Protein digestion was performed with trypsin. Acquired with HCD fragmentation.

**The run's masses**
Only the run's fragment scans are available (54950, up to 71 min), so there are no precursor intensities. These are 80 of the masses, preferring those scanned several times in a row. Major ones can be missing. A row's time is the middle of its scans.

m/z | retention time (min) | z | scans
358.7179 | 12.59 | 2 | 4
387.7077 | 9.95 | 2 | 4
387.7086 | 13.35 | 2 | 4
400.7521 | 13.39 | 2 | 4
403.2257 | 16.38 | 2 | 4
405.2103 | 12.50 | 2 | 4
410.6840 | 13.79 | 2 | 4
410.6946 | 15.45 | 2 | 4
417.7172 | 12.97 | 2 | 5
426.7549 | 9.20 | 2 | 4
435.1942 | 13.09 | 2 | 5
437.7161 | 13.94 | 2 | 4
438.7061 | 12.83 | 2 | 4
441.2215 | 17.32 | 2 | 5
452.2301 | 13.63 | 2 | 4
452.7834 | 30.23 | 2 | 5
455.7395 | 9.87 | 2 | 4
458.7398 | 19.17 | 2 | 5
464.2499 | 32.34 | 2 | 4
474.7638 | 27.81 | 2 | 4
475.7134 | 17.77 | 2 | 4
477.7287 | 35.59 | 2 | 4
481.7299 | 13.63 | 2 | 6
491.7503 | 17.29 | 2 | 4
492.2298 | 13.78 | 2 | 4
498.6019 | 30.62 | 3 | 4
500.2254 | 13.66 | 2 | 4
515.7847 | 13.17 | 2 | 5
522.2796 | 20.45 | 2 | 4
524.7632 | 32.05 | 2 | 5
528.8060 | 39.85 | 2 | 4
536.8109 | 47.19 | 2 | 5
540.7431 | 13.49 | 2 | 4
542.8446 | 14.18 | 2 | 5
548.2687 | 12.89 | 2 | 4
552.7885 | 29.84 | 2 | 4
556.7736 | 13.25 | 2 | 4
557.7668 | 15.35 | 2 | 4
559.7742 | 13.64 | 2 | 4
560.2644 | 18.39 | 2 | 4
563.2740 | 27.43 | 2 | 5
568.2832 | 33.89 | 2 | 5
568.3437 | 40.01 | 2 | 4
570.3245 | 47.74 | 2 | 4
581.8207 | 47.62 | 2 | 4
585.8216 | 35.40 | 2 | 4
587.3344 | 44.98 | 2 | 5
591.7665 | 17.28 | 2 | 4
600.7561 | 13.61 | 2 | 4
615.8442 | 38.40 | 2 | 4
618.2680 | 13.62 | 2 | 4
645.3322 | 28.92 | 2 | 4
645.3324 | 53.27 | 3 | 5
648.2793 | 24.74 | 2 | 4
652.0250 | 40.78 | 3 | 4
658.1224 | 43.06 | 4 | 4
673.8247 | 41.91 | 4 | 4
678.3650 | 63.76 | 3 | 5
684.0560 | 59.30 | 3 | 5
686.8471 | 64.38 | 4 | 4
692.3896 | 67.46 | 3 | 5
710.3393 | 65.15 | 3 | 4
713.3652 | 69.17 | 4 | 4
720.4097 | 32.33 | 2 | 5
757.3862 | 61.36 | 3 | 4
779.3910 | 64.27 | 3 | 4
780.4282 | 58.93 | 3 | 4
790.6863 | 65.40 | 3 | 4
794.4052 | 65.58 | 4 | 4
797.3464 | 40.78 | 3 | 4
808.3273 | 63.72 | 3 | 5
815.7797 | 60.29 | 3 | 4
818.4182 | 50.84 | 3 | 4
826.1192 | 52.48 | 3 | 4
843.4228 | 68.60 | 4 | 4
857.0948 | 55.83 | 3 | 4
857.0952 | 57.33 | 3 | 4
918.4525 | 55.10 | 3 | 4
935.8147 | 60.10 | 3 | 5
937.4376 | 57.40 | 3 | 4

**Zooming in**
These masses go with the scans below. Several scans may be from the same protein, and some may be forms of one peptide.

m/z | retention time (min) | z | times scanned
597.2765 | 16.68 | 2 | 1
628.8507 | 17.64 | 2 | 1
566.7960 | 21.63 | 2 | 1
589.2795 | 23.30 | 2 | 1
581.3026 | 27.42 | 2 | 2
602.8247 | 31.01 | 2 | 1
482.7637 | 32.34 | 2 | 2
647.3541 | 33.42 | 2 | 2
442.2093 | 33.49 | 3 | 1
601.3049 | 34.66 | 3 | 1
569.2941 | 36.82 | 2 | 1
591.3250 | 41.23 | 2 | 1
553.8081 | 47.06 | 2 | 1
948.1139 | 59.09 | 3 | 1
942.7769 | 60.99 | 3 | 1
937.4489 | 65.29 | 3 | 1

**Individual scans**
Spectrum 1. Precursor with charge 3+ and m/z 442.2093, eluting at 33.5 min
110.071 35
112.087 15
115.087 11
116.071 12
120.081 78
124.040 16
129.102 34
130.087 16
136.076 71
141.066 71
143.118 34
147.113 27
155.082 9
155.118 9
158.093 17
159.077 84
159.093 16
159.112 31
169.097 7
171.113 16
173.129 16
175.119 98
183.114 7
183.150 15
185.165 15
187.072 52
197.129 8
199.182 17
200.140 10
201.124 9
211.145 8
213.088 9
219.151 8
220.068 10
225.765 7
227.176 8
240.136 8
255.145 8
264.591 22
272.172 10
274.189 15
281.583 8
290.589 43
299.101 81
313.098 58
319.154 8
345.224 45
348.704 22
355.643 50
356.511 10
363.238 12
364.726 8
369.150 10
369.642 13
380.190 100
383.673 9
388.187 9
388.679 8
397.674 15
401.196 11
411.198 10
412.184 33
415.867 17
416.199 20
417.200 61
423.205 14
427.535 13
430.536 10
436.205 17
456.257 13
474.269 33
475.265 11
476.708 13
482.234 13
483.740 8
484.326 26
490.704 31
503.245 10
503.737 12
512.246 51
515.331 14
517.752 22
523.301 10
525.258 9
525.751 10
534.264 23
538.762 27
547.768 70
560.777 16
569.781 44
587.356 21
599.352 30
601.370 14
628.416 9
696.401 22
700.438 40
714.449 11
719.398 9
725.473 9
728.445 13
Candidate: no reliable match

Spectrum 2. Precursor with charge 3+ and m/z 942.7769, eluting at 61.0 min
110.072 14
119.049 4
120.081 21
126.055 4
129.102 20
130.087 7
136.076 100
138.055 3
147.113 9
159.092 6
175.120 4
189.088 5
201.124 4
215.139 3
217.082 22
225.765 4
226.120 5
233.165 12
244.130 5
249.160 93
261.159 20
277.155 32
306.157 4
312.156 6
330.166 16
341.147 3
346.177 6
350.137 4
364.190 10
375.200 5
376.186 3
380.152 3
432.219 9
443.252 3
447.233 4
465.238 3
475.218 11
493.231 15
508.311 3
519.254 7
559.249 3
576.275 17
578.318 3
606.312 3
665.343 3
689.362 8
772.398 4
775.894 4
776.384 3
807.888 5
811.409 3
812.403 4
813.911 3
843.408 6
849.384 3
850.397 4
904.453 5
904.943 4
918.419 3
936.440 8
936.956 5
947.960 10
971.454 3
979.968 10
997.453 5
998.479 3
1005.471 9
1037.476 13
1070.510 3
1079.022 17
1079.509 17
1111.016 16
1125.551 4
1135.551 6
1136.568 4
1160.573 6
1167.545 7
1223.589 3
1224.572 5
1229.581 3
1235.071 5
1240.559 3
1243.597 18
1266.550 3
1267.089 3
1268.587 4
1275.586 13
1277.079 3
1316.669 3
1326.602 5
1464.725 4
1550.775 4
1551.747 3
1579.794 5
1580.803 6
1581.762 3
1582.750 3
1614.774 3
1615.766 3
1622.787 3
Candidate: YISEIFDSWASFRPQYM[Oxidation]IGSGNNK
Match confidence: 99%
Other candidates: -
Interpreted peaks: 120.081: Imm-F | 129.102: y1-H2O | 130.087: y1-NH3 | 136.076: Imm-Y | 147.113: y1 | 159.092: Imm-W | 189.088: int(SE-CO) | 201.124: int(IS) | 217.082: int(SE) | 226.120: int(PQ) | 244.130: y2-NH3 | 249.160: a2 | 261.159: y2 | 277.155: b2 | 312.156: int(ISE-H2O) | 330.166: int(ISE) | 346.177: b3-H2O | 350.137: int(FDS) | 364.190: b3 | 375.200: y3 | 376.186: int(IFD) | 432.219: y4 | 443.252: int(ISEI) | 465.238: a4 | 475.218: b4-H2O | 493.231: b4 | 519.254: y5 | 559.249: y6-NH3 | 576.275: y6 | 578.318: a5 | 606.312: b5 | 689.362: y7 | 772.398: y8-CH4SO | 775.894: y14-CH4SO 2+ | 807.888: y14 2+ | 811.409: y15-CH4SO 2+ | 843.408: y15 2+ | 850.397: b14 2+ | 904.453: y16-CH4SO 2+ | 936.440: y16 2+ | 947.960: y17-CH4SO 2+ | 971.454: y17-NH3 2+ | 979.968: y17 2+ | 1037.476: y18 2+ | 1111.016: y19 2+ | 1135.551: y20-CH4SO 2+ | 1160.573: y11-CH4SO | 1167.545: y20 2+ | 1224.572: y11 | 1243.597: y22-CH4SO 2+ | 1267.089: y22-NH3 2+ | 1275.586: y22 2+ | 1316.669: y12-CH4SO | 1550.775: y14-CH4SO | 1614.774: y14 | 1615.766: y14 M+1

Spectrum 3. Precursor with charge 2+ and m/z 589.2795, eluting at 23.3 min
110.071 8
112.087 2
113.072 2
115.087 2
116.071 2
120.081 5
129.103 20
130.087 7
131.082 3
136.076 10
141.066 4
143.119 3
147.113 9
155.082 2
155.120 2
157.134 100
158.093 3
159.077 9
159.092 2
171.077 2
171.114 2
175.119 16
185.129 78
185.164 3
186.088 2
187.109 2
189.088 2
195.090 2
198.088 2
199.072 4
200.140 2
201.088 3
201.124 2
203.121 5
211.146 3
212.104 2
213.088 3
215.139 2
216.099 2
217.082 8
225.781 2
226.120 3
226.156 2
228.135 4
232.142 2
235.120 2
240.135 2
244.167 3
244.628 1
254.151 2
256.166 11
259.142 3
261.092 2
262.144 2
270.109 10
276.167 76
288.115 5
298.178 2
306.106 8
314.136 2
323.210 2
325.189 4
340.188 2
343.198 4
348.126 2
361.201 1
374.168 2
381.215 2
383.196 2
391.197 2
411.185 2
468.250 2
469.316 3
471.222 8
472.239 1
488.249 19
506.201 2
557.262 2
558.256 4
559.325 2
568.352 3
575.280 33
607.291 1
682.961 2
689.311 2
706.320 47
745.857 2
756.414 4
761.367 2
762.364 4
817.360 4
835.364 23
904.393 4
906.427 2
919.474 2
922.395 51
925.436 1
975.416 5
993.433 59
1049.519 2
Candidate: ALASEMSPDTR
Match confidence: 99%
Other candidates: -
Interpreted peaks: 112.087: Imm-R-NH3 | 131.082: int(AS-CO) | 141.066: int(AS-H2O) | 157.134: a2 | 158.093: y1-NH3 | 159.077: int(AS) | 175.119: y1 | 185.129: b2 | 189.088: int(SE-CO) | 199.072: int(SE-H2O) | 213.088: int(PD) | 217.082: int(SE) | 256.166: b3 | 259.142: y2-NH3 | 261.092: int(EM) | 276.167: y2 | 314.136: int(PDT) | 325.189: b4-H2O | 343.198: b4 | 348.126: int(SEM) | 374.168: y3-NH3 | 391.197: y3 | 471.222: y4-NH3 | 472.239: b5 | 488.249: y4 | 558.256: y5-NH3 | 575.280: y5 | 706.320: y6 | 817.360: y7-H2O | 835.364: y7 | 904.393: y8-H2O | 922.395: y8 | 975.416: y9-H2O | 993.433: y9

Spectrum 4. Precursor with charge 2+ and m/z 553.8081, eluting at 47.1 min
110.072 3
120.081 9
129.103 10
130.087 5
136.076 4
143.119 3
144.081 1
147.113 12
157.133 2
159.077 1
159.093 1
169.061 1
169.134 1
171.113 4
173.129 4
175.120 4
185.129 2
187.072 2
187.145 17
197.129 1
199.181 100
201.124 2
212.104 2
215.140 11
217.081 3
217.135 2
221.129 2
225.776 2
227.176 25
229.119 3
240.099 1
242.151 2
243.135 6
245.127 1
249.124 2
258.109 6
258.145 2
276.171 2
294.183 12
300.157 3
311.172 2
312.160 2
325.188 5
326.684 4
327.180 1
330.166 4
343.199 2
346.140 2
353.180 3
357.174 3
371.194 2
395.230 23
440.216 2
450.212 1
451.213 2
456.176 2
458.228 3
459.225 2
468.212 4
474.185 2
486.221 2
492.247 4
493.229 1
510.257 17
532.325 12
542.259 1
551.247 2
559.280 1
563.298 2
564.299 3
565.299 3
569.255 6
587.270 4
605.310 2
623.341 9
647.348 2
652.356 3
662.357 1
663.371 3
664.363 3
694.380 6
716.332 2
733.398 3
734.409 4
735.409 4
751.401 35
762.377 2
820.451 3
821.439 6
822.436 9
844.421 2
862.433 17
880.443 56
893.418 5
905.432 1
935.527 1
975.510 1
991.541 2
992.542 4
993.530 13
Candidate: LLEGALDTFK
Match confidence: 99%
Other candidates: -
Interpreted peaks: 120.081: Imm-F | 129.103: y1-H2O | 130.087: y1-NH3 | 147.113: y1 | 157.133: int(AL-CO) | 159.077: int(EG-CO) | 169.061: int(EG-H2O) | 185.129: int(AL) | 187.072: int(EG) | 199.181: a2 | 201.124: int(LD-CO) | 215.140: int(LE-CO) | 217.081: int(DT) | 221.129: int(TF-CO) | 227.176: b2 | 229.119: int(LD) | 240.099: int(EGA-H2O) | 242.151: int(GAL) | 243.135: int(LE) | 249.124: int(TF) | 258.109: int(EGA) | 276.171: y2-H2O | 294.183: y2 | 300.157: int(LEG) | 330.166: int(LDT) | 371.194: int(LEGA) | 395.230: y3 | 492.247: y4-H2O | 493.229: y4-NH3 | 510.257: y4 | 623.341: y5 | 694.380: y6 | 751.401: y7 | 862.433: y8-H2O | 880.443: y8 | 975.510: y9-H2O | 993.530: y9

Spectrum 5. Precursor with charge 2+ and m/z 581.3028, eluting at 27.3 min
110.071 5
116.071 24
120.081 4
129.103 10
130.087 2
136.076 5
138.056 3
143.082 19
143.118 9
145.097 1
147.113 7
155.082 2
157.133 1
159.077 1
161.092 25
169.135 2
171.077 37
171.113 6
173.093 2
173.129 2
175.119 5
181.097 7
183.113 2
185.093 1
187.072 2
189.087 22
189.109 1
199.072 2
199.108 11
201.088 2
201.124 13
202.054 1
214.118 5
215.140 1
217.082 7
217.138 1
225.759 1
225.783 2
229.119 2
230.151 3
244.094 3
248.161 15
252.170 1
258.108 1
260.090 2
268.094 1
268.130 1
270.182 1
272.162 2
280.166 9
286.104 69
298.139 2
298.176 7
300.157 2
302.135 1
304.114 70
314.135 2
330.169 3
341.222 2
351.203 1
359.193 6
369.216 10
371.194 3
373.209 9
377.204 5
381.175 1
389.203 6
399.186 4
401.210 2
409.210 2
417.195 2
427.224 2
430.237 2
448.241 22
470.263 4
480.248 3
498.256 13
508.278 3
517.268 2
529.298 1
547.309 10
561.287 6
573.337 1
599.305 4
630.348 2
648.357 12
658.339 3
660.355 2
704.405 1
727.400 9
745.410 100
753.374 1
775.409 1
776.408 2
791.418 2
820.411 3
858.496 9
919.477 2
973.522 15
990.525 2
Candidate: STDLPTVAETK
Match confidence: 99%
Other candidates: -
Interpreted peaks: 129.103: y1-H2O | 130.087: y1-NH3 | 143.118: int(VA-CO) | 147.113: y1 | 161.092: a2 | 171.077: b2-H2O | 171.113: int(VA) | 173.093: int(AE-CO) | 173.129: int(TV-CO) | 181.097: int(PT-H2O) | 183.113: int(TV-H2O) | 189.087: b2 | 199.072: int(TD-H2O) | 199.108: int(PT) | 201.088: int(AE) | 201.124: int(TV) | 217.082: int(TD) | 229.119: int(DL) | 230.151: y2-H2O | 248.161: y2 | 272.162: int(TVA) | 280.166: int(PTV-H2O) | 286.104: b3-H2O | 298.176: int(PTV) | 300.157: int(VAE) | 302.135: int(AET) | 304.114: b3 | 330.169: int(TDL) | 359.193: y3-H2O | 369.216: int(PTVA) | 373.209: y7 2+ | 377.204: y3 | 389.203: a4 | 399.186: b4-H2O | 417.195: b4 | 448.241: y4 | 498.256: int(PTVAE) | 529.298: y5-H2O | 547.309: y5 | 599.305: int(PTVAET) | 630.348: y6-H2O | 648.357: y6 | 727.400: y7-H2O | 745.410: y7 | 858.496: y8 | 973.522: y9

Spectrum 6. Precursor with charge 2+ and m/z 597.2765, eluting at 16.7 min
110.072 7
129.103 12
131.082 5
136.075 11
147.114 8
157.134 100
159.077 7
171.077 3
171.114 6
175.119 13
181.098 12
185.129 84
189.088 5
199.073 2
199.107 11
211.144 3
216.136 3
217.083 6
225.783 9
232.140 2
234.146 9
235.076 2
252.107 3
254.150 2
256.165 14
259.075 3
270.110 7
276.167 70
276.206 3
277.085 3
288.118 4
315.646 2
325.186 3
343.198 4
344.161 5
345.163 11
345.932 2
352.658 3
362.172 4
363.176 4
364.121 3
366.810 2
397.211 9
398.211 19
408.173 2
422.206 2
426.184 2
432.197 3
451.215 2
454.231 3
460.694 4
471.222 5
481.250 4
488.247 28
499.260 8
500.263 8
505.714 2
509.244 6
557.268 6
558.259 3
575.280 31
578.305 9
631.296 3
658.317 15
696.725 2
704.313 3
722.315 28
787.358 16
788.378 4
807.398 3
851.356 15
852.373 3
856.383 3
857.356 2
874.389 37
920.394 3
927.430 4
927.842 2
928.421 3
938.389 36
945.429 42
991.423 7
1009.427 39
Relative to scan 3, this peptide measures about 15.99 Da heavier. The peaks in common include that scan's b2, b3, b4, y1, y2, y4 and y5. Moved by the same mass: scan 3's y6 to 722.315, y7 to 851.356, y8 to 938.389, y9 to 1009.427.
Candidate: ALASEM[Oxidation]SPDTR
Match confidence: 99%
Other candidates: -
Interpreted peaks: 131.082: int(AS-CO) | 157.134: a2 | 159.077: int(AS) | 175.119: y1 | 185.129: b2 | 189.088: int(SE-CO) | 199.073: int(SE-H2O) | 217.083: int(SE) | 235.076: int(M[Oxidation]S) | 256.165: b3 | 259.075: int(EM[Oxidation]-H2O) | 270.110: int(ASE-H2O) | 276.167: y2 | 277.085: int(EM[Oxidation]) | 288.118: int(ASE) | 325.186: b4-H2O | 343.198: b4 | 352.658: y6-H2O 2+ | 364.121: int(SEM[Oxidation]) | 426.184: y7 2+ | 454.231: b5-H2O | 460.694: y8-H2O 2+ | 471.222: y4-NH3 | 488.247: y4 | 557.268: y5-H2O | 575.280: y5 | 658.317: y6-CH4SO | 722.315: y6 | 787.358: y7-CH4SO | 851.356: y7 | 874.389: y8-CH4SO | 938.389: y8 | 945.429: y9-CH4SO | 991.423: y9-H2O | 1009.427: y9

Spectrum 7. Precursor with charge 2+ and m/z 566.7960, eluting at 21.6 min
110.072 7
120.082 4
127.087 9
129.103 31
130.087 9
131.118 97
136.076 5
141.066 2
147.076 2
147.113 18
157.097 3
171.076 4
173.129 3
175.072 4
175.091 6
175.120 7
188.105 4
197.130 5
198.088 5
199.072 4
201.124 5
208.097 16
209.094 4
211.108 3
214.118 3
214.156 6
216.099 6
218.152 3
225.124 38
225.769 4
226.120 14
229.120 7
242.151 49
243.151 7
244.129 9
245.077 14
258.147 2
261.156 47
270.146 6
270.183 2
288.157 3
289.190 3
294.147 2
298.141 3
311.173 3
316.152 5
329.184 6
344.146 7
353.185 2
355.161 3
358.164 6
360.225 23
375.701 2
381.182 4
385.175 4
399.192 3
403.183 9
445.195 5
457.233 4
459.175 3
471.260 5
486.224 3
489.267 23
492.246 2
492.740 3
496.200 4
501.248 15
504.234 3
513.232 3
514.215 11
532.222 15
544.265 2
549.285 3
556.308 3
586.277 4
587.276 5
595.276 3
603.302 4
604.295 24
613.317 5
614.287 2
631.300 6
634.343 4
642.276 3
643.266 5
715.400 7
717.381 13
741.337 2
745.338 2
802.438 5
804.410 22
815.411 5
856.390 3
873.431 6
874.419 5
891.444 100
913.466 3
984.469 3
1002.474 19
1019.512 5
Candidate: LQSSLDEVNK
Match confidence: 65%
Other candidates: LQSSIDEVNK (prob. 30%)
Interpreted peaks for the first candidate: 129.103: y1-H2O | 130.087: y1-NH3 | 147.076: int(SS-CO) | 147.113: y1 | 173.129: int(SL-CO) | 175.072: int(SS) | 188.105: int(QS-CO) | 198.088: int(QS-H2O) | 201.124: int(SL) | 214.118: int(VN) | 214.156: a2 | 216.099: int(QS) | 225.124: b2-NH3 | 229.120: int(LD) | 242.151: b2 | 244.129: y2-NH3 | 245.077: int(DE) | 261.156: y2 | 270.146: int(SSL-H2O) | 288.157: int(SSL) | 298.141: int(SLD-H2O) | 311.173: b3-H2O | 316.152: int(SLD) | 329.184: b3 | 344.146: int(DEV) | 358.164: int(LDE) | 360.225: y3 | 399.192: b4-NH3 | 403.183: int(SSLD) | 445.195: int(SLDE) | 457.233: int(LDEV) | 471.260: y4-H2O | 489.267: y4 | 501.248: y9-H2O 2+ | 604.295: y5 | 717.381: y6 | 804.410: y7 | 873.431: y8-H2O | 874.419: y8-NH3 | 891.444: y8 | 1002.474: y9-NH3 | 1019.512: y9

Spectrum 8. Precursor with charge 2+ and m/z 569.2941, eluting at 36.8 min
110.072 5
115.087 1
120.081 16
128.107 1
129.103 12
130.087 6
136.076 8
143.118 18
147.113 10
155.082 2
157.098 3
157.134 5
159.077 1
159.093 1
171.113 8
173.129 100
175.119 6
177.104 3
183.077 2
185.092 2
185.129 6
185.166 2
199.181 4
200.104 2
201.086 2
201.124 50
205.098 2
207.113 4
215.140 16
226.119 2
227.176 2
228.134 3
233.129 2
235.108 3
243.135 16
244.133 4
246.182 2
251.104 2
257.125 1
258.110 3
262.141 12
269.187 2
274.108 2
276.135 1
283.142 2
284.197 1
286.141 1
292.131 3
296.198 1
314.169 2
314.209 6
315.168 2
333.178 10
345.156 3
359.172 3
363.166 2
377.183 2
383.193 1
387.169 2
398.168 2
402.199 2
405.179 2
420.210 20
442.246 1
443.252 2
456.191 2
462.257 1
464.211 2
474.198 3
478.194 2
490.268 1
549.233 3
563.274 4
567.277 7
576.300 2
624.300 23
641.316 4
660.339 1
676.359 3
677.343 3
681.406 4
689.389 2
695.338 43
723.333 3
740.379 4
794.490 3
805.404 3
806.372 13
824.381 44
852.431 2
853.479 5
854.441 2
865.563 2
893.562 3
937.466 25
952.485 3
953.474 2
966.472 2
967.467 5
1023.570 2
Candidate: SLIEAGFSADK
Match confidence: 99%
Other candidates: -
Interpreted peaks: 120.081: Imm-F | 129.103: y1-H2O | 130.087: y1-NH3 | 147.113: y1 | 159.077: int(SA) | 173.129: a2 | 177.104: int(GF-CO) | 183.077: int(EA-H2O) | 199.181: int(LI-CO) | 201.086: int(EA) | 201.124: b2 | 205.098: int(GF) | 207.113: int(FS-CO) | 215.140: int(IE-CO) | 227.176: int(LI) | 235.108: int(FS) | 243.135: int(IE) | 244.133: y2-H2O | 258.110: int(EAG) | 262.141: y2 | 276.135: int(AGF) | 292.131: int(GFS) | 296.198: b3-H2O | 314.169: int(IEA) | 314.209: b3 | 315.168: y3-H2O | 333.178: y3 | 363.166: int(AGFS) | 402.199: y4-H2O | 405.179: int(EAGF) | 420.210: y4 | 443.252: b4 | 567.277: y5 | 624.300: y6 | 695.338: y7 | 805.404: b8 | 806.372: y8-H2O | 824.381: y8 | 937.466: y9
Probably mixed in: IAVQAGAAGIIVSNHGAR [z=3] - 175.119: y1 | 185.129: b2 | 284.197: b3 | 641.316: y6 | 740.379: y7 | 1023.570: y10

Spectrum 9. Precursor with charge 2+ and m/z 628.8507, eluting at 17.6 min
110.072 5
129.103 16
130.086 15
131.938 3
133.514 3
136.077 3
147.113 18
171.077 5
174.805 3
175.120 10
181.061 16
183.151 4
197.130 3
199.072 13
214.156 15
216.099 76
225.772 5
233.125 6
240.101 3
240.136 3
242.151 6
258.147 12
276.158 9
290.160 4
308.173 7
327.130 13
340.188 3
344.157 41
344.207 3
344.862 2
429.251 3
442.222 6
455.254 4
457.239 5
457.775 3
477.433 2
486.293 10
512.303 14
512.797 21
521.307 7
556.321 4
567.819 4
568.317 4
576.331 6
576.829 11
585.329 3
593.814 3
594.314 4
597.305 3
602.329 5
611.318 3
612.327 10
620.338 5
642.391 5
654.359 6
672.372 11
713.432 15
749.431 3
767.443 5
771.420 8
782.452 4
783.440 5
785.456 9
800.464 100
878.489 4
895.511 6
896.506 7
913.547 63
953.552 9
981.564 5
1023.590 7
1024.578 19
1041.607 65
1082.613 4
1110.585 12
Candidate: SQQISARPIEK
Match confidence: 99%
Other candidates: -
Interpreted peaks: 129.103: y1-H2O | 130.086: y1-NH3 | 147.113: y1 | 199.072: b2-NH3 | 214.156: int(QI-CO) | 216.099: b2 | 242.151: int(QI) | 258.147: y2-H2O | 276.158: y2 | 327.130: b3-NH3 | 340.188: int(PIE) | 344.157: b3 | 457.239: b4 | 486.293: y4 | 512.303: y9-H2O 2+ | 512.797: y9-NH3 2+ | 521.307: y9 2+ | 576.331: y10-H2O 2+ | 576.829: y10-NH3 2+ | 597.305: b6-H2O | 620.338: p-NH3 2+ | 642.391: y5 | 713.432: y6 | 771.420: b7 | 782.452: y7-H2O | 783.440: y7-NH3 | 800.464: y7 | 913.547: y8 | 1023.590: y9-H2O | 1024.578: y9-NH3 | 1041.607: y9 | 1110.585: b10

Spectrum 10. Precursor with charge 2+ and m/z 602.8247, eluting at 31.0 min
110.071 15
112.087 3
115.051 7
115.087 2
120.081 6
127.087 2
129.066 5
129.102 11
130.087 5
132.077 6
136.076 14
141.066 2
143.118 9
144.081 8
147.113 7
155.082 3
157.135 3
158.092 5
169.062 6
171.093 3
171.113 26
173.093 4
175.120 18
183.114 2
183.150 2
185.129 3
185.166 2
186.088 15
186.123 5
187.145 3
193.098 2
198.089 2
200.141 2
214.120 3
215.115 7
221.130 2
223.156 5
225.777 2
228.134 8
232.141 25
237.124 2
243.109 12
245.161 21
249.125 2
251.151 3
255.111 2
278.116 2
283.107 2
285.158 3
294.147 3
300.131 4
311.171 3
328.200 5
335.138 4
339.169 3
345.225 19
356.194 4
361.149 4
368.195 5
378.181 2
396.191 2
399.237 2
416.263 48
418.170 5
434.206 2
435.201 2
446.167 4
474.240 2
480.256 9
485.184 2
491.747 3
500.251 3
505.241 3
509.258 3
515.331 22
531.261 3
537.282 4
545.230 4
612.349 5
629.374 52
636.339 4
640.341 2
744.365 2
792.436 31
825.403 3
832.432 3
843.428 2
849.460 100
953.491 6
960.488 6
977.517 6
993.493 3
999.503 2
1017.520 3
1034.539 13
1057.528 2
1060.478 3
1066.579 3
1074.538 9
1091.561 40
Candidate: LGGQGYNVALGR
Match confidence: 99%
Other candidates: -
Interpreted peaks: 112.087: Imm-R-NH3 | 115.051: int(GG) | 136.076: Imm-Y | 143.118: a2 | 157.135: int(AL-CO) | 158.092: y1-NH3 | 171.113: b2 | 175.120: y1 | 185.129: int(AL) | 186.088: int(GQ) | 186.123: int(NV-CO) | 200.141: a3 | 214.120: int(NV) | 215.115: y2-NH3 | 228.134: b3 | 232.141: y2 | 243.109: int(GGQ) | 278.116: int(YN) | 285.158: int(NVA) | 300.131: int(GGQG) | 328.200: y3-NH3 | 335.138: int(GYN) | 339.169: b4-NH3 | 345.225: y3 | 356.194: b4 | 396.191: b5-NH3 | 399.237: y4-NH3 | 416.263: y4 | 434.206: int(GYNV) | 509.258: y10-NH3 2+ | 515.331: y5 | 612.349: y6-NH3 | 629.374: y6 | 792.436: y7 | 832.432: y8-NH3 | 849.460: y8 | 960.488: y9-NH3 | 977.517: y9 | 1017.520: y10-NH3 | 1034.539: y10 | 1074.538: y11-NH3 | 1091.561: y11

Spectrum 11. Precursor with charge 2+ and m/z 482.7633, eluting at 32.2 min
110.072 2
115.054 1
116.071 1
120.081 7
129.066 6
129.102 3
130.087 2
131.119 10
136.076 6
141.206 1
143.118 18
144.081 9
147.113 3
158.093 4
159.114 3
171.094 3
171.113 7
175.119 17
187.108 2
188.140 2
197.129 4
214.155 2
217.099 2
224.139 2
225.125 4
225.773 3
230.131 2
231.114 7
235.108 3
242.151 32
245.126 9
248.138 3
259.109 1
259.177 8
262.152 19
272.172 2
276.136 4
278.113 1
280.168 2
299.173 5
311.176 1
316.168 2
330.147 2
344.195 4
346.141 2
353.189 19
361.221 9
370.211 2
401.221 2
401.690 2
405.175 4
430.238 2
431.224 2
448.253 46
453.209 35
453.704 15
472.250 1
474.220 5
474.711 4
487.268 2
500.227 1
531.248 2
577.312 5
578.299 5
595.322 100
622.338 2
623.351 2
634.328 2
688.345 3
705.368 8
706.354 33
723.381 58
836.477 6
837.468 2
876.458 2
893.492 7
Candidate: AGLQYASVR
Match confidence: 85%
Other candidates: something else (prob. 15%)
Interpreted peaks: 129.066: b2 | 136.076: Imm-Y | 143.118: int(GL-CO) | 158.093: y1-NH3 | 159.114: int(SV-CO) | 171.113: int(GL) | 175.119: y1 | 187.108: int(SV) | 214.155: a3 | 224.139: b3-H2O | 235.108: int(YA) | 242.151: b3 | 299.173: int(GLQ) | 344.195: y3-NH3 | 361.221: y3 | 370.211: b4 | 577.312: y5-H2O | 578.299: y5-NH3 | 595.322: y5 | 705.368: y6-H2O | 706.354: y6-NH3 | 723.381: y6 | 876.458: y8-NH3 | 893.492: y8

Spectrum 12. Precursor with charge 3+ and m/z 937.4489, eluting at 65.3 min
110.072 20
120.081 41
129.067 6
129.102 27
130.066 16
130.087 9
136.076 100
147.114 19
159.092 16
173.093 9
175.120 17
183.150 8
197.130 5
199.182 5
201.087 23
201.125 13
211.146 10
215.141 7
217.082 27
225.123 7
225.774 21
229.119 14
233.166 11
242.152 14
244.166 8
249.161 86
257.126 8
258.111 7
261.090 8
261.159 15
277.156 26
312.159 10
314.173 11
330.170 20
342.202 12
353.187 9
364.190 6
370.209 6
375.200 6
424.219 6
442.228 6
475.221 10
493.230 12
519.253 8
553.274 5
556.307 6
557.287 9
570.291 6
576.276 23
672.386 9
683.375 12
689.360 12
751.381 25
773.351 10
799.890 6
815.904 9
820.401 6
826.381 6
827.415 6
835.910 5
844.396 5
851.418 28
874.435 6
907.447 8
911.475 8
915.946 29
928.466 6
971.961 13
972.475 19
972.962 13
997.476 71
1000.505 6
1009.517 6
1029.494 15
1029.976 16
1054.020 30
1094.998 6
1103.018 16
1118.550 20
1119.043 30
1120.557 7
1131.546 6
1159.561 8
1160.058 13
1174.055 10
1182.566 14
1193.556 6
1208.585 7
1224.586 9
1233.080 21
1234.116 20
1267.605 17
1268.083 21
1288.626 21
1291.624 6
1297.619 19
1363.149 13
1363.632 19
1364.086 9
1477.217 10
Relative to scan 2, the neutral mass is about 15.98 Da lighter. The peaks in common include that scan's b3, b4, y1, y2, y3, y5, y6 and y7. Shifted by that mass, divided by the ion's charge: scan 2's y11 to 1208.585, y14 2+ to 799.890, y16 2+ to 928.466, y17 2+ to 971.961, y18 2+ to 1029.494.
Candidate: YISEIFDSWASFRPQYMIGSGNNK
Match confidence: 99%
Other candidates: -
Interpreted peaks: 120.081: Imm-F | 129.102: y1-H2O | 130.087: y1-NH3 | 136.076: Imm-Y | 147.114: y1 | 159.092: Imm-W | 249.161: a2 | 261.159: y2 | 277.156: b2 | 312.159: int(ISE-H2O) | 330.170: int(ISE) | 364.190: b3 | 375.200: y3 | 475.221: b4-H2O | 493.230: b4 | 519.253: y5 | 576.276: y6 | 689.360: y7 | 799.890: y14 2+ | 820.401: y8 | 928.466: y16 2+ | 971.961: y17 2+ | 1029.494: y18 2+ | 1103.018: y19 2+ | 1159.561: y20 2+ | 1160.058: y20 2+ M+1 | 1208.585: y11 | 1267.605: y22 2+

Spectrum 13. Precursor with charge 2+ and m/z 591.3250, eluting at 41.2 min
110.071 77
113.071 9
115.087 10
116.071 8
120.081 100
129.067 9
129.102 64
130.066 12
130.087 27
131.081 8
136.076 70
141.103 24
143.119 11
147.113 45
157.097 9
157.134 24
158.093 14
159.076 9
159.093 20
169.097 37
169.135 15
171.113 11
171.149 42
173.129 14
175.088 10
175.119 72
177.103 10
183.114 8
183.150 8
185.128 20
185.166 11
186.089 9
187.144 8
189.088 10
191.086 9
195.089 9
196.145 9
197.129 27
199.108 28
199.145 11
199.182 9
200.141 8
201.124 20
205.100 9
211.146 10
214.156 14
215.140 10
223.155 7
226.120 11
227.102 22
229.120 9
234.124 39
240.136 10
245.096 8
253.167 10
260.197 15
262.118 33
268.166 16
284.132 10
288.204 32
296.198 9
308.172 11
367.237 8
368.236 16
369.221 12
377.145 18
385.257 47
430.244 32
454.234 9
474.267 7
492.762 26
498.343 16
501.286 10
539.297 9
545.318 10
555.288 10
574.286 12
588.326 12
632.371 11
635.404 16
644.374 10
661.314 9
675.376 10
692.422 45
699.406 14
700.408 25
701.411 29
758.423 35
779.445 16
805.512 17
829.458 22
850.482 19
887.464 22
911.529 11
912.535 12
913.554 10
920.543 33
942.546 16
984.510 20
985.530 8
Candidate: NFDIGHIPLR
Match confidence: 99%
Other candidates: -
Interpreted peaks: 110.071: Imm-H | 120.081: Imm-F | 158.093: y1-NH3 | 175.119: y1 | 234.124: a2 | 245.096: b2-NH3 | 262.118: b2 | 288.204: y2 | 308.172: int(IGH) | 368.236: y3-NH3 | 377.145: b3 | 385.257: y3 | 498.343: y4 | 635.404: y5 | 692.422: y6 | 805.512: y7 | 920.543: y8

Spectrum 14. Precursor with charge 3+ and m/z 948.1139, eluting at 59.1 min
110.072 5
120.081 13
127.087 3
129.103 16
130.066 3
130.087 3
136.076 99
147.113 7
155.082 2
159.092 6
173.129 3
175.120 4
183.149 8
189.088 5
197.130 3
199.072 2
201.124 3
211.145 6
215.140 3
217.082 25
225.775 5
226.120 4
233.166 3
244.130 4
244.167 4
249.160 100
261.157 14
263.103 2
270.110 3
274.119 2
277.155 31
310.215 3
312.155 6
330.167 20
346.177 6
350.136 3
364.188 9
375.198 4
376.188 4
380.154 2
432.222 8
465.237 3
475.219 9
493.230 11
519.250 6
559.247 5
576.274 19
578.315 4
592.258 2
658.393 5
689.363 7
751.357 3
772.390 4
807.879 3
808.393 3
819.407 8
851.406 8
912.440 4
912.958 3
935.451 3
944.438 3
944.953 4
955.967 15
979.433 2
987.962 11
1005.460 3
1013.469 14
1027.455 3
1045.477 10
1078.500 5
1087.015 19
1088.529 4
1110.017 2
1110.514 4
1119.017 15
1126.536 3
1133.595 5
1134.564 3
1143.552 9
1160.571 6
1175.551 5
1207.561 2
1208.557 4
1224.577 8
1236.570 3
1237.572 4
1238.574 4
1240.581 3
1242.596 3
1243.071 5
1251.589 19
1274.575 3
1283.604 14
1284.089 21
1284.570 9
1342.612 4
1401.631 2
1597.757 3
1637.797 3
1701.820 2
Candidate: YISEIFDSW[Oxidation]ASFRPQYM[Oxidation]IGSGNNK
Match confidence: 45%
Other candidates: YISEIFDSWASFRP[Oxidation]QYM[Oxidation]IGSGNNK (prob. 15%); something else (prob. 40%)
Interpreted peaks for the first candidate: 120.081: Imm-F | 129.103: y1-H2O | 130.087: y1-NH3 | 136.076: Imm-Y | 147.113: y1 | 159.092: Imm-W | 173.129: int(IS-CO) | 189.088: int(SE-CO) | 199.072: int(SE-H2O) | 201.124: int(IS) | 217.082: int(SE) | 226.120: int(PQ) | 244.130: y2-NH3 | 249.160: a2 | 261.157: y2 | 263.103: int(FD) | 274.119: int(W[Oxidation]A) | 277.155: b2 | 312.155: int(ISE-H2O) | 330.167: int(ISE) | 346.177: b3-H2O | 350.136: int(FDS) | 364.188: b3 | 375.198: y3 | 376.188: int(IFD) | 432.222: y4 | 465.237: a4 | 475.219: b4-H2O | 493.230: b4 | 519.250: y5 | 559.247: y6-NH3 | 576.274: y6 | 689.363: y7 | 807.879: y14 2+ | 912.440: y16-CH4SO 2+ | 935.451: y16-H2O 2+ | 944.438: y16 2+ | 955.967: y17-CH4SO 2+ | 979.433: y17-NH3 2+ | 987.962: y17 2+ | 1013.469: y18-CH4SO 2+ | 1045.477: y18 2+ | 1087.015: y19-CH4SO 2+ | 1110.017: y19-H2O 2+ | 1110.514: y19-NH3 2+ | 1119.017: y19 2+ | 1143.552: y20-CH4SO 2+ | 1160.571: y11-CH4SO | 1175.551: y20 2+ | 1207.561: y11-NH3 | 1224.577: y11 | 1251.589: y22-CH4SO 2+ | 1274.575: y22-H2O 2+ | 1283.604: y22 2+ | 1597.757: y14-NH3

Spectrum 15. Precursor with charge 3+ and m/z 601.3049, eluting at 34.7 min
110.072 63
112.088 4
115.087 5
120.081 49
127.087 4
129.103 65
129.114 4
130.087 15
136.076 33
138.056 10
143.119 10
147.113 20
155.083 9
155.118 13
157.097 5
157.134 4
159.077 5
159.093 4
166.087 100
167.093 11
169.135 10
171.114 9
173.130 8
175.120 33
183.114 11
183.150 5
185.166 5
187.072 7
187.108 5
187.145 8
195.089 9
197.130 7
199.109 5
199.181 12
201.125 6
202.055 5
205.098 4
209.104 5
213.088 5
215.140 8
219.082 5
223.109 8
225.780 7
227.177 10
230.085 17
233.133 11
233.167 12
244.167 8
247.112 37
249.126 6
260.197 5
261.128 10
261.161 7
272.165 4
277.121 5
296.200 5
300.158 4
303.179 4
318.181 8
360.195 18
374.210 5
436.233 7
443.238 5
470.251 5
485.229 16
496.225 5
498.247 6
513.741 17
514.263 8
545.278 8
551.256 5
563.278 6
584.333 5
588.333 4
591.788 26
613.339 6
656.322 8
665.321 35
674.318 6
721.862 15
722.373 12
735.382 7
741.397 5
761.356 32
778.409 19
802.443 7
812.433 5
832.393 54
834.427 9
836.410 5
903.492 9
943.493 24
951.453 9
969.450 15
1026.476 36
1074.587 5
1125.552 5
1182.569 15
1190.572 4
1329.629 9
Candidate: VM[Oxidation]LLFGVGHASENQQR
Match confidence: 99%
Other candidates: -
Interpreted peaks: 110.072: Imm-H | 112.088: Imm-R-NH3 | 120.081: Imm-F | 129.103: int(GV-CO) | 129.114: Imm-R | 157.097: int(GV) | 159.077: int(AS) | 167.093: int(GH-CO) | 175.120: y1 | 183.114: b2-CH4SO | 195.089: int(GH) | 199.181: int(LL-CO) | 205.098: int(FG) | 209.104: int(HA) | 227.177: int(LL) | 233.133: int(M[Oxidation]L-CO) | 233.167: int(LF-CO) | 247.112: b2 | 261.128: int(M[Oxidation]L) | 261.161: int(LF) | 296.200: b3-CH4SO | 303.179: y2 | 318.181: int(LFG) | 360.195: b3 | 374.210: int(M[Oxidation]LL) | 485.229: y8 2+ | 513.741: y9 2+ | 545.278: y4 | 563.278: y10 2+ | 591.788: y11 2+ | 656.322: y5-H2O | 665.321: y12 2+ | 674.318: y5 | 721.862: y13 2+ | 761.356: y6 | 778.409: y14 2+ | 832.393: y7 | 951.453: y8-H2O | 969.450: y8 | 1026.476: y9 | 1125.552: y10 | 1182.569: y11 | 1329.629: y12

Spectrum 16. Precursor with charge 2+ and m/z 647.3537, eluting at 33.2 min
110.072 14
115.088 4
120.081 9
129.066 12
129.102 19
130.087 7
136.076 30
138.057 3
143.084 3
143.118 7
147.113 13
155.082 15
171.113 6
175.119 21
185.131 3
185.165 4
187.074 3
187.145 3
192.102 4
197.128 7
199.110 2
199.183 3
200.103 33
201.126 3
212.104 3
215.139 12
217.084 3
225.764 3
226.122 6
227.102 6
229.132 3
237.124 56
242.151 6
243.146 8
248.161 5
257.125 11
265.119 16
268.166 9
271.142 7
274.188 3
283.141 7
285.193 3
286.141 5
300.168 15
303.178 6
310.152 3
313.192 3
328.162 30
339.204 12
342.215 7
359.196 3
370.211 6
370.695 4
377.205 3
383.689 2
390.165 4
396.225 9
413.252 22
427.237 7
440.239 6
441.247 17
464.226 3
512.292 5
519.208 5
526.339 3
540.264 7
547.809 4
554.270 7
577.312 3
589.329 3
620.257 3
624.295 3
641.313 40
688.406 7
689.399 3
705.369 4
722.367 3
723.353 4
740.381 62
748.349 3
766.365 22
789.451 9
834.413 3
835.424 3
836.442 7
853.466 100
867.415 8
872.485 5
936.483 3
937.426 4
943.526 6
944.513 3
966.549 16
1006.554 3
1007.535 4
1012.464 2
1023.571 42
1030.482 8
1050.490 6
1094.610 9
Candidate: AGAAGIIVSNHGAR
Match confidence: 99%
Other candidates: -
Interpreted peaks: 110.072: Imm-H | 115.088: int(AA-CO) | 129.066: b2 | 143.084: int(AA) | 143.118: int(GI-CO) | 171.113: int(GI) | 175.119: y1 | 200.103: b3 | 229.132: y2-NH3 | 242.151: int(AGI) | 243.146: a4 | 257.125: int(GAAG) | 271.142: b4 | 300.168: a5 | 303.178: y3 | 310.152: b5-H2O | 328.162: b5 | 370.695: y7 2+ | 413.252: a6 | 427.237: y8 2+ | 440.239: y4 | 441.247: b6 | 512.292: y10 2+ | 547.809: y11 2+ | 641.313: y6 | 722.367: y7-H2O | 723.353: y7-NH3 | 740.381: y7 | 836.442: y8-NH3 | 853.466: y8 | 966.549: y9 | 1006.554: y10-NH3 | 1023.571: y10 | 1094.610: y11

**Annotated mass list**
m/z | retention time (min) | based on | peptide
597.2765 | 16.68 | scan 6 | ALASEM[Oxidation]SPDTR
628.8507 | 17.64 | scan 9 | SQQISARPIEK
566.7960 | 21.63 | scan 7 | LQSSLDEVNK (I or L uncertain)
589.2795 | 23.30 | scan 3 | ALASEMSPDTR
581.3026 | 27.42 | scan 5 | STDLPTVAETK
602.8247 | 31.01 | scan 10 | LGGQGYNVALGR
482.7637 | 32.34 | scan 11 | AGLQYASVR
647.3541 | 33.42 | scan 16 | AGAAGIIVSNHGAR
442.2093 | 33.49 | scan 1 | not assigned
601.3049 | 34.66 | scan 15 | VM[Oxidation]LLFGVGHASENQQR
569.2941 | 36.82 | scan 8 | SLIEAGFSADK
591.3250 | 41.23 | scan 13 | NFDIGHIPLR
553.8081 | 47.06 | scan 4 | LLEGALDTFK
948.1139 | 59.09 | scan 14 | YISEIFDSW[Oxidation]ASFRPQYM[Oxidation]IGSGNNK (only a guess)
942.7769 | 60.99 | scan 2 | YISEIFDSWASFRPQYM[Oxidation]IGSGNNK
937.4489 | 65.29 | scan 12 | YISEIFDSWASFRPQYMIGSGNNK